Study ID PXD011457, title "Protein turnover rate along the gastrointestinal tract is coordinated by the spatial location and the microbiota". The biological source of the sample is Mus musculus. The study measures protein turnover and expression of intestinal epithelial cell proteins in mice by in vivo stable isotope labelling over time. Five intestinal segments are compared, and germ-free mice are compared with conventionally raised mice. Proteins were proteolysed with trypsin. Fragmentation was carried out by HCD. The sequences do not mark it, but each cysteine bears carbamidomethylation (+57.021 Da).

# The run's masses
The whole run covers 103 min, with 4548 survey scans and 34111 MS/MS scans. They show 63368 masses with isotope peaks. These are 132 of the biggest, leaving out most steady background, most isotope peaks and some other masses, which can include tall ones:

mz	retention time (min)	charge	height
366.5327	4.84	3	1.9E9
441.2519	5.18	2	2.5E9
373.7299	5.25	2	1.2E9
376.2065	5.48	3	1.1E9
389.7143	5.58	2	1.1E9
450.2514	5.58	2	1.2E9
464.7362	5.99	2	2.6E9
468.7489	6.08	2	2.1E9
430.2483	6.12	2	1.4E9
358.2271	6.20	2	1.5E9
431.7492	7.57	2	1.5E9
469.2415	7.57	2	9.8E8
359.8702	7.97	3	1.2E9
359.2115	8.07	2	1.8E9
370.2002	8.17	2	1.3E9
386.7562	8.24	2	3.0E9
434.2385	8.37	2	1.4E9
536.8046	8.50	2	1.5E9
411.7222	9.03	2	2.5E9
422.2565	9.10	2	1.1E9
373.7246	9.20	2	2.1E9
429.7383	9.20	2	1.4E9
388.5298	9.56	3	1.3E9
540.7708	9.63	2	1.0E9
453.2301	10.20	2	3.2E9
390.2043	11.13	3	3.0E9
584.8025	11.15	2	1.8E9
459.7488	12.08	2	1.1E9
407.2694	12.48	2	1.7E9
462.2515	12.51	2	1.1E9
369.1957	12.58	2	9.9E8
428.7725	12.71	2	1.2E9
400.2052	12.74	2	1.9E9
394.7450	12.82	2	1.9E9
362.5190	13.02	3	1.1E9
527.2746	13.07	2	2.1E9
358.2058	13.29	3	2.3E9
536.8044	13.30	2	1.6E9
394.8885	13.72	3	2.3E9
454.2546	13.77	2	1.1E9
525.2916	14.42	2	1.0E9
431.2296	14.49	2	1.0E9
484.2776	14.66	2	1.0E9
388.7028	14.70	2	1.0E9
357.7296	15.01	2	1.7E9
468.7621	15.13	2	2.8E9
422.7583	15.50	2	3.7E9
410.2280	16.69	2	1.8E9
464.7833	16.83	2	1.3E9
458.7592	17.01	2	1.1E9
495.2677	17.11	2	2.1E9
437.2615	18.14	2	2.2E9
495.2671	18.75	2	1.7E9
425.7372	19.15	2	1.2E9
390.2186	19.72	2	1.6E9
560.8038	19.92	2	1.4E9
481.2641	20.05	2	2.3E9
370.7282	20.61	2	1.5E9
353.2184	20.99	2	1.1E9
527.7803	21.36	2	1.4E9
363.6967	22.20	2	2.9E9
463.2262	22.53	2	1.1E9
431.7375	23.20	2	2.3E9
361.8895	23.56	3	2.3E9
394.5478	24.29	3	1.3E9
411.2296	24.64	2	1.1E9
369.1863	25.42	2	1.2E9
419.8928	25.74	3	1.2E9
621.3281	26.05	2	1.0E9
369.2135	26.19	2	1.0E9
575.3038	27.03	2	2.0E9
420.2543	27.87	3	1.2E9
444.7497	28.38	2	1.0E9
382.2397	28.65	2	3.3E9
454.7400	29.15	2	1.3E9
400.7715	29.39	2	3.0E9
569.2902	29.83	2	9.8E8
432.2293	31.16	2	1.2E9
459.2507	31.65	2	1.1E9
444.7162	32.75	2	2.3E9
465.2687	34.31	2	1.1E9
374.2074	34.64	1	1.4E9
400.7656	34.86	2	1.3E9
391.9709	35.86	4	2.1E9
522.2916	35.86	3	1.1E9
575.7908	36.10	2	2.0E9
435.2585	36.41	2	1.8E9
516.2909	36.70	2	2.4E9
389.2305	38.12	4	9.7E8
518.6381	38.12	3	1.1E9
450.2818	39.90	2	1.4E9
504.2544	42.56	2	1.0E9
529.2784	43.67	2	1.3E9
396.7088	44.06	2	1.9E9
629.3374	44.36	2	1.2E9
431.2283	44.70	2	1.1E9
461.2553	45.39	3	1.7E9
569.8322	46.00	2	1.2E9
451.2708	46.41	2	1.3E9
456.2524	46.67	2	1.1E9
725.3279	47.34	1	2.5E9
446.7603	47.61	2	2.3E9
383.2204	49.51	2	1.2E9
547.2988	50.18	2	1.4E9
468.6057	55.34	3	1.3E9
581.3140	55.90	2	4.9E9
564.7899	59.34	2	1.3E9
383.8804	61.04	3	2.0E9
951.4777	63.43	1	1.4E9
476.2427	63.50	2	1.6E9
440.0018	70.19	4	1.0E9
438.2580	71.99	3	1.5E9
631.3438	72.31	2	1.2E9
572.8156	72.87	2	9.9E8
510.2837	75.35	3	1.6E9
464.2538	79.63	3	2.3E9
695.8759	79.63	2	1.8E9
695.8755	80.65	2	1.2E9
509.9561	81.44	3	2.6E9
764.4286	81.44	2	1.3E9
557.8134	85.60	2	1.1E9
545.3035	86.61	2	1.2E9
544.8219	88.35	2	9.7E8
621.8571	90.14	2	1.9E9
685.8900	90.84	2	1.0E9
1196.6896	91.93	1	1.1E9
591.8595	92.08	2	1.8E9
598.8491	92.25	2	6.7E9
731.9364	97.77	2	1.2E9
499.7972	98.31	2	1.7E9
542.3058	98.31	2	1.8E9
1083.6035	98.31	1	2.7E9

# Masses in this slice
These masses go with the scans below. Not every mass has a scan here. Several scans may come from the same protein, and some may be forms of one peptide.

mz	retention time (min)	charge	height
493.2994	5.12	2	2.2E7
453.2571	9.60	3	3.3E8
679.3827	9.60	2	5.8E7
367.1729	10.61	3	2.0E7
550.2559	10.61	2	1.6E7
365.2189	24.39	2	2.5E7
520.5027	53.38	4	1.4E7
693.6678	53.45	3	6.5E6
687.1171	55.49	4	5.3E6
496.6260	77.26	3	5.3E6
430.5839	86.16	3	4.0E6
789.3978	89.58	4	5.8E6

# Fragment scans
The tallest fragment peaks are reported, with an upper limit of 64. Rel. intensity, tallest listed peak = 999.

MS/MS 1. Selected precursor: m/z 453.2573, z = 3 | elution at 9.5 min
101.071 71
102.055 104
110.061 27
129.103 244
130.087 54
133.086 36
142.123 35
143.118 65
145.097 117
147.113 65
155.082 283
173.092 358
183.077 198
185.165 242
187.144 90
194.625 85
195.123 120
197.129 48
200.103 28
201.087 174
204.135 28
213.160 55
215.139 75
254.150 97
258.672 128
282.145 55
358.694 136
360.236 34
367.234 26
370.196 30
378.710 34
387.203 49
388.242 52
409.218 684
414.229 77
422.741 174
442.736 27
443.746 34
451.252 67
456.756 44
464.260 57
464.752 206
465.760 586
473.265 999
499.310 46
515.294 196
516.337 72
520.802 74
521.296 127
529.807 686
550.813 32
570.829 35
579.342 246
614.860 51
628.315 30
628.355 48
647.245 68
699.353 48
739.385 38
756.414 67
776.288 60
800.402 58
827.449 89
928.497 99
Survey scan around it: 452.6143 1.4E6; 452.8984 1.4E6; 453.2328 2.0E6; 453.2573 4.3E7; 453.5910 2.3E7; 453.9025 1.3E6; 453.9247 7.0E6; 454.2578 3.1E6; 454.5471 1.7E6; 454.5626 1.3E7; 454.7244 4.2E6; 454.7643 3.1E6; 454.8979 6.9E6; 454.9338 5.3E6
Potential peptides:
1) EAVITAQERRGK [99%]
From: Fructose-1,6-bisphosphatase isozyme 2 (Fbp2, P70695)
Identified fragments: y8++ at 473.265, y9++ at 529.807, a2 at 173.092, y10++ at 579.342, y1-H2O at 129.103, internal VI-CO at 185.165, y8-NH3++ at 464.752, b2-H2O at 183.077, b2 at 201.087, y7++ at 422.741, y4++ at 258.672, y9-NH3++ at 521.296, a1 at 102.055, y8-NH3 at 928.497, internal IT-CO at 187.144, y7-NH3 at 827.449, y7-NH3++ at 414.229, internal IT at 215.139, y9-H2O++ at 520.802, y4 at 516.337, Imm-Q at 101.071, y6-NH3 at 756.414, y1 at 147.113, y8-H2O++ at 464.260, internal VI at 213.160, b3-H2O at 282.145, y1-NH3 at 130.087, y11++ at 614.860, internal IT-H2O at 197.129, y5-NH3 at 628.355, y4-NH3 at 499.310, y10-NH3++ at 570.829, y3 at 360.236, y6-NH3++ at 378.710, y2 at 204.135, internal AQ at 200.103

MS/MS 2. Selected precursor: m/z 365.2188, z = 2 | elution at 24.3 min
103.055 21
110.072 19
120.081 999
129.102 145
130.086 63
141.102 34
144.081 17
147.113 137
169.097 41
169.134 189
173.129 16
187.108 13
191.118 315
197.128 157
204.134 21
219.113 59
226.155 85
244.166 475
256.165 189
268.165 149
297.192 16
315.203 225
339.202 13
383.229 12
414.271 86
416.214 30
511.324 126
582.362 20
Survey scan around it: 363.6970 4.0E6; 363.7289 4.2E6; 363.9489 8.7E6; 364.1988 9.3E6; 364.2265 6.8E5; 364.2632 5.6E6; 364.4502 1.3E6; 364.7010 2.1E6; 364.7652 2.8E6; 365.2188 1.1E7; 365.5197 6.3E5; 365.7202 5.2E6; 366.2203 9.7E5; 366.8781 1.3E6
Potential peptides:
1) FAPVAPK [99%]
From: Zyxin (Zyx, Q62523)
Identified fragments: Imm-F at 120.081, y2 at 244.166, a2 at 191.118, y3 at 315.203, internal PV-CO at 169.134, y5++ at 256.165, internal PV at 197.128, internal APV at 268.165, y1-H2O at 129.102, y1 at 147.113, y5 at 511.324, y4 at 414.271, y2-H2O at 226.155, y1-NH3 at 130.086, b2 at 219.113, internal AP at 169.097, internal AP-CO at 141.102, y6 at 582.362, y3-H2O at 297.192, internal APVA at 339.202

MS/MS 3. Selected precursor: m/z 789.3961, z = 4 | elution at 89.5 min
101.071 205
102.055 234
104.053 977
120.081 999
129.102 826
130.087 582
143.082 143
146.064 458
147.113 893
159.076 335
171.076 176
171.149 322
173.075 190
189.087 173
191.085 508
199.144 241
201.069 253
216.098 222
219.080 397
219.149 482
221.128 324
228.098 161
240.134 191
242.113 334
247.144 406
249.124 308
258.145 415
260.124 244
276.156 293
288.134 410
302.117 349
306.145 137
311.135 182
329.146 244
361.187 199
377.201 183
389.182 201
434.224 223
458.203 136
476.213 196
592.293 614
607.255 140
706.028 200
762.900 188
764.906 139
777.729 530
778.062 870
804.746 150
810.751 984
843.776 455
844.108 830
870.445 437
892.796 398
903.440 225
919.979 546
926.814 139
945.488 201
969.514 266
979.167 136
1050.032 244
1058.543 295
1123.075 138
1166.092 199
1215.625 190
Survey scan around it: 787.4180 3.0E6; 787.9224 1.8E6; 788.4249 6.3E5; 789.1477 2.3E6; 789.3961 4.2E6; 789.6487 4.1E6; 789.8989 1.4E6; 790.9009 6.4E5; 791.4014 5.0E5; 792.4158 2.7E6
Potential peptides:
1) MSTGTFVVSQPLNYRGGARVEPVDASGTEK isolated at M+1 [90%]
From: 4-trimethylaminobutyraldehyde dehydrogenase (Aldh9a1, Q9JLJ2)
Identified fragments: Imm-F at 120.081, y23+++ at 810.751, Imm-M at 104.053, y1 at 147.113, y22+++ isotope at 778.062, y24+++ isotope at 844.108, y1-H2O at 129.102, y6 at 592.293, y1-NH3 at 130.087, y22+++ at 777.729, a2 at 191.085, internal FV-CO at 219.149, y24+++ at 843.776, y2-H2O at 258.145, y6-NH3++ at 288.134, internal FV at 247.144, y25+++ at 892.796, b2 at 219.080, b3-H2O at 302.117, internal TG at 159.076, internal TGT-H2O at 242.113, internal TF-CO at 221.128, internal VV-CO at 171.149, internal TF at 249.124, y20++ at 1058.543, y2 at 276.156, b2-H2O at 201.069, y20-NH3++ at 1050.032, internal TGT at 260.124, internal VV at 199.144, Imm-E at 102.055, y9 at 903.440, y4 at 434.224, internal SQ at 216.098, Imm-Q at 101.071, y27+++ at 945.488, y20+++ at 706.028, y22++ at 1166.092, y23++ at 1215.625, y3 at 377.201, internal ST-H2O at 171.076, internal ST at 189.087, b6-H2O at 607.255, internal GTF at 306.145, y28+++ at 979.167

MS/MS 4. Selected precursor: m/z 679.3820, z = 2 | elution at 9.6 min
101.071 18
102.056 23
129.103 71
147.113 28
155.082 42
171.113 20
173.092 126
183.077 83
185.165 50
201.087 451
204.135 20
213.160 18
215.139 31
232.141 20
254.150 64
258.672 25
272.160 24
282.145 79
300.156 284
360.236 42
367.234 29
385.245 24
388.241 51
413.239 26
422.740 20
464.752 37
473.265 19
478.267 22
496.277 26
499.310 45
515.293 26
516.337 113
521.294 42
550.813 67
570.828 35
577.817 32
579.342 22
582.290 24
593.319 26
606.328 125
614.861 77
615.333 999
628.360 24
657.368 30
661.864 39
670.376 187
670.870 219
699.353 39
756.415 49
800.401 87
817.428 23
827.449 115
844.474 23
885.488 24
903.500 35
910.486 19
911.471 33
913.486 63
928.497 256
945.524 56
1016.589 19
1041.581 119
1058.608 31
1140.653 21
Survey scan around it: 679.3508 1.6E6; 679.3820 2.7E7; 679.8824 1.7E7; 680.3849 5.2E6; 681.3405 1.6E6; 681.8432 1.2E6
Same neutral mass as scan 1, at another charge and at about the same time. The peaks in common include that scan's y1, y2, y3, y4, y7++, y8++, y10++ and y11++.
Potential peptides:
1) EAVITAQERRGK [99%]
From: Fructose-1,6-bisphosphatase isozyme 2 (Fbp2, P70695)
Identified fragments: b2 at 201.087, b3 at 300.156, y8-NH3 at 928.497, prec-NH3++ at 670.870, prec-H2O++ at 670.376, a2 at 173.092, b11++ at 606.328, y9-NH3 at 1041.581, y7-NH3 at 827.449, y4 at 516.337, b2-H2O at 183.077, b3-H2O at 282.145, y11++ at 614.861, y1-H2O at 129.103, y8 at 945.524, internal VI-CO at 185.165, y6-NH3 at 756.415, y4-NH3 at 499.310, y3 at 360.236, y9-NH3++ at 521.294, y8-NH3++ at 464.752, y10-NH3++ at 570.828, b10++ at 577.817, y9 at 1058.608, internal IT at 215.139, y1 at 147.113, b5-H2O at 496.277, b4 at 413.239, a4 at 385.245, a3 at 272.160, y7 at 844.474, a1 at 102.056, y10++ at 579.342, y10-NH3 at 1140.653, y2 at 204.135, internal AV at 171.113, y7++ at 422.740, y8++ at 473.265, Imm-Q at 101.071, internal VI at 213.160

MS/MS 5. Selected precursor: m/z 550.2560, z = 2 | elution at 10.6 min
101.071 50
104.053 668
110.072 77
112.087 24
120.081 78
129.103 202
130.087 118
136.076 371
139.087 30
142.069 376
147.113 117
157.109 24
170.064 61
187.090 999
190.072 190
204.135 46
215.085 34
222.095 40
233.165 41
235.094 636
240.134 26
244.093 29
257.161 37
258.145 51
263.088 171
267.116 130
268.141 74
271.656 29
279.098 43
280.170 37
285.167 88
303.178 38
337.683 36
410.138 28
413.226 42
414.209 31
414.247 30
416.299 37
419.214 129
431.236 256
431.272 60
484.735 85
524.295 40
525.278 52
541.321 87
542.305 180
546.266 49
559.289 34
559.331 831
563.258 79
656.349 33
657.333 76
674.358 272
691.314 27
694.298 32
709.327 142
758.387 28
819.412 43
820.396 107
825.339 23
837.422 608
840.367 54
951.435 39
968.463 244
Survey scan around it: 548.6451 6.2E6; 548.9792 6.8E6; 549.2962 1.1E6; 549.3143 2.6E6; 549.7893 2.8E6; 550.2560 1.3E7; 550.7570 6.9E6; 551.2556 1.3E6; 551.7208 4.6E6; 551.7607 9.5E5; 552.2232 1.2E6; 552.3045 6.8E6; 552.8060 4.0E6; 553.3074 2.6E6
Potential peptides:
1) MMYDQRQK [99%]
From: Nuclear migration protein nudC (Nudc, O35685)
Identified fragments: y4 at 559.331, Imm-M at 104.053, a2 at 235.094, y6 at 837.422, Imm-Y at 136.076, y5 at 674.358, y7 at 968.463, y1-H2O at 129.103, y4-NH3 at 542.305, b2 at 263.088, y6++ at 419.214, y1-NH3 at 130.087, y1 at 147.113, y6-NH3 at 820.396, internal QR at 285.167, y4-H2O at 541.321, y7++ at 484.735, internal YDQR at 563.258, y5-NH3 at 657.333, y3 at 431.272, y2-NH3 at 258.145, Imm-Q at 101.071, internal YD at 279.098, y6-H2O at 819.412, internal QRQ at 413.226, y7-NH3 at 951.435, y4++ at 280.170, y2-H2O at 257.161, y5++ at 337.683, y5-H2O at 656.349, y3-NH3 at 414.247, y4-NH3++ at 271.656, internal DQ at 244.093, internal MYD at 410.138, Imm-R-NH3 at 112.087, b6 at 825.339

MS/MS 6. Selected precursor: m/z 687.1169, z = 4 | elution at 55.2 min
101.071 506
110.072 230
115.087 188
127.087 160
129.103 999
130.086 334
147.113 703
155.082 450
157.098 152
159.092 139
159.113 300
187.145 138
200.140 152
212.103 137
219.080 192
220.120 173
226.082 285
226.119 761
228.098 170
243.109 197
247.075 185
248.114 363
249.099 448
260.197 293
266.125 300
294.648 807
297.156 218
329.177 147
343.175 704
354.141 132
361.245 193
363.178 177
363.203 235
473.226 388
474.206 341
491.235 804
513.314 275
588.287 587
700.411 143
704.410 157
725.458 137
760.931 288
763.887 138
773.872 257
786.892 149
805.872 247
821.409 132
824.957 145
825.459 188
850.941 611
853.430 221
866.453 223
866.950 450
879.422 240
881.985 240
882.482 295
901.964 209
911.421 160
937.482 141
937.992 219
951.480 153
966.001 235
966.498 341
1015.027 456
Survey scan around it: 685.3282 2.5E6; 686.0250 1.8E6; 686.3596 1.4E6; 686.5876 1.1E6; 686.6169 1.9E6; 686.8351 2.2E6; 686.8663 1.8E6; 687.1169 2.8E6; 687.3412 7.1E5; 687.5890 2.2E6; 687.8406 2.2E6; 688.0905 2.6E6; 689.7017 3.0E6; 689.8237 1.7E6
Potential peptides:
1) QHPQPPPAQNQNQVRSPGGPGPLTLK isolated at M+2 [98%]
From: Zyxin (Zyx, Q62523)
Identified fragments: y1-H2O at 129.103, b5++ at 294.648, b4 at 491.235, internal PQ at 226.119, b6++ at 343.175, y1 at 147.113, b5 at 588.287, a1 at 101.071, internal PG at 155.082, b2-NH3 at 249.099, b4-H2O at 473.226, b2-H2O at 248.114, b4-NH3 at 474.206, y1-NH3 at 130.086, b2 at 266.125, y17++ isotope at 882.482, y2 at 260.197, y15++ at 760.931, y17++ at 881.985, internal PPPA at 363.203, Imm-H at 110.072, b25+++ at 866.453, b8 at 853.430, internal PAQ at 297.156, internal QN at 243.109, y3 at 361.245, y16++ isotope at 825.459, b3 at 363.178, internal PG-CO at 127.087, y16++ at 824.957, internal PGG at 212.103, y7 at 725.458

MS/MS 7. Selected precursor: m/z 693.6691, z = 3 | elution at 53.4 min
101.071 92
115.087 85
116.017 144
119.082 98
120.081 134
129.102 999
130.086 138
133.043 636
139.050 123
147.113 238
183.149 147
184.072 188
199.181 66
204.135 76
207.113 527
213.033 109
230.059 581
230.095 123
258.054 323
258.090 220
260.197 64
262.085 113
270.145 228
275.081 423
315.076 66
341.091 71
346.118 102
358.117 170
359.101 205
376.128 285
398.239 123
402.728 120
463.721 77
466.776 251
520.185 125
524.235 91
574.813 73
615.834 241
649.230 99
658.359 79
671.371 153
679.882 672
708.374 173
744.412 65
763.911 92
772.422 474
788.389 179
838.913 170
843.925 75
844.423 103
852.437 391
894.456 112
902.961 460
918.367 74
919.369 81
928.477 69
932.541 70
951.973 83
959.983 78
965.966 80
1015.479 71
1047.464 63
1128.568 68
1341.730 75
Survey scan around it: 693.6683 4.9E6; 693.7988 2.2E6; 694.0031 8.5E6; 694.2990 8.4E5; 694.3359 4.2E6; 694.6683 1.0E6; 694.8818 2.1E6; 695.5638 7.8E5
Potential peptides:
1) CNTCGQPITDRMLRATGK [99%]
From: Zyxin (Zyx, Q62523)
Identified fragments: y1-H2O at 129.102, y12++ at 679.882, a1 at 133.043, y14++ at 772.422, y16++ at 902.961, b2 at 275.081, y15++ at 852.437, b2-NH3 at 258.054, b3 at 376.128, y8++ at 466.776, y1 at 147.113, b3-NH3 at 359.101, b3-H2O at 358.117, y12-NH3++ at 671.371, y1-NH3 at 130.086, internal TC at 262.085, y16-NH3++ at 894.456, y15-NH3++ isotope at 844.423, internal CGQ at 346.118, y14-NH3++ at 763.911, Imm-Q at 101.071, y17++ at 959.983, y2 at 204.135, y15-NH3++ at 843.925, y12-NH3 at 1341.730, y10++ at 574.813, y8 at 932.541

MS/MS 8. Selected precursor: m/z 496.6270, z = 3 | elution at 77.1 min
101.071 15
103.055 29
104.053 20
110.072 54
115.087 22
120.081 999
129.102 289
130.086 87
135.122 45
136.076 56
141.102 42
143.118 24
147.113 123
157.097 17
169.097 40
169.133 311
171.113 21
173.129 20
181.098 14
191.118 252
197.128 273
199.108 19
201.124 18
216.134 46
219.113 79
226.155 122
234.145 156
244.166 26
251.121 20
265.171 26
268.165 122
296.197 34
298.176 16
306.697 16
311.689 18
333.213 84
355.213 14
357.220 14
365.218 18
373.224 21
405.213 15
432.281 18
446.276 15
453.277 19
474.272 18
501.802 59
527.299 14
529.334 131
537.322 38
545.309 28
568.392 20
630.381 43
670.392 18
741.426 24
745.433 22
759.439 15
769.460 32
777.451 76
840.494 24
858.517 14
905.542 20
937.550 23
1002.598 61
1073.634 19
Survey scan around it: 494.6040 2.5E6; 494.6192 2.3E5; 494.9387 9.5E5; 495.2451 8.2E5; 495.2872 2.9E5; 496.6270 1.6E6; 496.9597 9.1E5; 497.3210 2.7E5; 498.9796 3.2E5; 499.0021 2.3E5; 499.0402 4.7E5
Compared with scan 2, this peptide measures about 758.44 Da heavier. Recurring here: scan 2's b2 and y1. Moved by the same mass: scan 2's y2 to 1002.598 (y9 here), y3 to 1073.634 (y10 here).
Potential peptides:
1) FAPVAPKFTPVVSK [99%]
From: Zyxin (Zyx, Q62523)
Identified fragments: Imm-F at 120.081, internal PV-CO at 169.133, y1-H2O at 129.102, internal PV at 197.128, a2 at 191.118, y2 at 234.145, y5 at 529.334, y1 at 147.113, internal PK at 226.155, internal APV at 268.165, y1-NH3 at 130.086, y3 at 333.213, b2 at 219.113, y7 at 777.451, y9 at 1002.598, y9++ at 501.802, y2-H2O at 216.134, y6 at 630.381, internal AP-CO at 141.102, internal AP at 169.097, y10++ at 537.322, internal PVV at 296.197, y5++ at 265.171, internal VA-CO at 143.118, internal VA at 171.113, internal PKF at 373.224, y8 at 905.542, y10 at 1073.634, internal TP at 199.108, y8++ at 453.277, internal PVAP at 365.218, internal PKFTPV at 670.392, internal PKFT at 474.272, y4 at 432.281, internal TPV at 298.176, y7-H2O at 759.439, internal TP-H2O at 181.098

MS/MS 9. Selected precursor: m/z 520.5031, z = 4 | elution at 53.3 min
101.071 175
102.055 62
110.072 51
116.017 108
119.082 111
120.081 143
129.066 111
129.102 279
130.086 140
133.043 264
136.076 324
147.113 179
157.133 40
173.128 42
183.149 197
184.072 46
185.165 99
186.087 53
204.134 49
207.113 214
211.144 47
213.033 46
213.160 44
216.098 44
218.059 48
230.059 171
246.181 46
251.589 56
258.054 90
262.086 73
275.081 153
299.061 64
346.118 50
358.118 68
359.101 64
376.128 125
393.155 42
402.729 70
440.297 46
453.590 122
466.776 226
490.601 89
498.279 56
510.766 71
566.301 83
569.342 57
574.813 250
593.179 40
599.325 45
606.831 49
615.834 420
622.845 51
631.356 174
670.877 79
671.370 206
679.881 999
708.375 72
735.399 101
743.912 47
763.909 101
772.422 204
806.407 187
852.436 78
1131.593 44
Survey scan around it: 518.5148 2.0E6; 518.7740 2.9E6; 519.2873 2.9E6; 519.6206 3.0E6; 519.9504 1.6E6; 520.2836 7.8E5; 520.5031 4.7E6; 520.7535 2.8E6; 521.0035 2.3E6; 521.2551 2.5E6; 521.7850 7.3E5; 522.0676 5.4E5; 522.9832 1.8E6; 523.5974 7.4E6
The same neutral mass as scan 7, in a different charge state and at about the same time. Recurring here: scan 7's b3, y1, y2, y8++, y10++, y12++, y14++ and y15++.
Potential peptides:
1) CNTCGQPITDRMLRATGK [99%]
From: Zyxin (Zyx, Q62523)
Identified fragments: y12++ at 679.881, y1-H2O at 129.102, a1 at 133.043, y10++ at 574.813, y8++ at 466.776, y12-NH3++ at 671.370, y14++ at 772.422, internal PI-CO at 183.149, y1 at 147.113, Imm-Q at 101.071, y11++ at 631.356, b2 at 275.081, y1-NH3 at 130.086, b3 at 376.128, y12+++ at 453.590, y13-NH3++ at 735.399, y14-NH3++ at 763.909, b2-NH3 at 258.054, y10-NH3++ at 566.301, y12-H2O++ at 670.877, y15++ at 852.436, internal TC at 262.086, b3-H2O at 358.118, b3-NH3 at 359.101, internal GQ at 186.087, y11-NH3++ at 622.845, internal CGQ at 346.118, y2 at 204.134, internal CG at 218.059, y13++ at 743.912, internal PI at 211.144, internal NT at 216.098, y10-NH3 at 1131.593, b5 at 593.179

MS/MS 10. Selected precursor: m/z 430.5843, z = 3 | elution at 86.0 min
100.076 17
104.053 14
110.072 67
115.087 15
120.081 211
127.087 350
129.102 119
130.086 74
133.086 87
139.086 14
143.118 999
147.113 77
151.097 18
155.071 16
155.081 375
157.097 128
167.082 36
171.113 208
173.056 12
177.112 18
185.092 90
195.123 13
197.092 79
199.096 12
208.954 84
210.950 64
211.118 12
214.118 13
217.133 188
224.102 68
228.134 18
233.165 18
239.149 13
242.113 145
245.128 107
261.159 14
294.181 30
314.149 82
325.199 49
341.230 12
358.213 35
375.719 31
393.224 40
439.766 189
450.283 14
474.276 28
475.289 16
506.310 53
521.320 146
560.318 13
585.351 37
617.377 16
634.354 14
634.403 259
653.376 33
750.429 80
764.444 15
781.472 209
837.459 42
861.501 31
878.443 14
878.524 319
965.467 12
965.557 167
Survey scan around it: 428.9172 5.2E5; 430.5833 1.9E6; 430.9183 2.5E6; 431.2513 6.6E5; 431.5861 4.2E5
Potential peptides:
1) AVGPSPFLARFK [99%]
From: Endonuclease/exonuclease/phosphatase family domain-containing protein 1 (Eepd1, Q3TGW2)
Identified fragments: a2 at 143.118, internal GP at 155.081, internal GP-CO at 127.087, y7 at 878.524, y5 at 634.403, Imm-F at 120.081, y6 at 781.472, b2 at 171.113, y7++ at 439.766, y3-NH3++ at 217.133, y8 at 965.557, y4 at 521.320, internal GPS at 242.113, internal VG at 157.097, y1-H2O at 129.102, internal PF at 245.128, internal PS at 185.092, y1 at 147.113, y1-NH3 at 130.086, internal GPS-H2O at 224.102, internal PFLAR at 585.351, internal PS-H2O at 167.082, internal PFL at 358.213, y7-NH3 at 861.501, y2 at 294.181, y8-H2O++ at 474.276, b3 at 228.134, internal FL-CO at 233.165, y5-NH3 at 617.377, y6-NH3 at 764.444, internal FL at 261.159, y3 at 450.283, y10++ at 560.318, internal LAR at 341.230

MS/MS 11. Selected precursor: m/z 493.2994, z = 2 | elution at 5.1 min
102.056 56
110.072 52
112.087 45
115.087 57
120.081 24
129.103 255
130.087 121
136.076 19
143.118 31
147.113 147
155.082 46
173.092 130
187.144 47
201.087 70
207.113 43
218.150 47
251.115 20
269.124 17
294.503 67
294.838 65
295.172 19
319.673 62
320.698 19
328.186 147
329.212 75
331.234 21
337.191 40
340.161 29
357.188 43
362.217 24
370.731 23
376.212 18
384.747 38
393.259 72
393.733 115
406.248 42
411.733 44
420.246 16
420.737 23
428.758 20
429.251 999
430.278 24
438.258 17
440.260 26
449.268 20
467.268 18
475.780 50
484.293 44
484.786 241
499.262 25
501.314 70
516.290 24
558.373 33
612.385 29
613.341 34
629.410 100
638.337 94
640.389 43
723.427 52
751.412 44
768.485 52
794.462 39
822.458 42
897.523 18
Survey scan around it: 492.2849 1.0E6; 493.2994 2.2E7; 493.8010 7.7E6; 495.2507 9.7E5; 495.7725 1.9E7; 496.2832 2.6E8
Potential peptides:
1) AERAARLAK [99%]
From: Nuclear migration protein nudC (Nudc, O35685)
Identified fragments: y1-H2O at 129.103, prec-NH3++ at 484.786, y1 at 147.113, b6++ at 328.186, a2 at 173.092, y1-NH3 at 130.087, y6 at 629.410, b6-NH3 at 638.337, y7++ at 393.259, b2 at 201.087, b6-NH3++ at 319.673, Imm-E at 102.056, y7-NH3 at 768.485, y2 at 218.150, Imm-R-NH3 at 112.087, prec-H2O++ at 484.293, b8-NH3++ at 411.733, b3 at 357.188, b8-NH3 at 822.458, y7-NH3++ at 384.747, y5 at 558.373, y6-NH3 at 612.385, b3-NH3 at 340.161, b5 at 499.262, y3 at 331.234, y8-NH3++ at 449.268, b7-NH3++ at 376.212, y8-NH3 at 897.523, b8++ at 420.246

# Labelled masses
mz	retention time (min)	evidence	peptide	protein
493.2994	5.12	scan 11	AERAARLAK	Nudc
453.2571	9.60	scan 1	EAVITAQERRGK	Fbp2
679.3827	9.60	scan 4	EAVITAQERRGK	Fbp2
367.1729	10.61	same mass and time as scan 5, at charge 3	MMYDQRQK	Nudc
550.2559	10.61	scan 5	MMYDQRQK	Nudc
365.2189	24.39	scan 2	FAPVAPK	Zyx
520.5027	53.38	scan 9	CNTCGQPITDRMLRATGK	Zyx
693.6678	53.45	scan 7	CNTCGQPITDRMLRATGK	Zyx
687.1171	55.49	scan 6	QHPQPPPAQNQNQVRSPGGPGPLTLK isolated at M+2	Zyx
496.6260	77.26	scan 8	FAPVAPKFTPVVSK	Zyx
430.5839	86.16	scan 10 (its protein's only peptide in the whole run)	AVGPSPFLARFK	Eepd1 (rests on one peptide)
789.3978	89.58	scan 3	MSTGTFVVSQPLNYRGGARVEPVDASGTEK isolated at M+1	Aldh9a1

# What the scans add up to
- Scans 2, 6, 7, 8 and 9: 4 peptides of Zyxin (Zyx, Q62523). These scans cover residues 257-270, 321-346 and 436-453 of its 564 residues.
- Scans 5 and 11: 2 peptides of Nuclear migration protein nudC (Nudc, O35685). These scans cover residues 85-93 and 291-298 of its 332 residues.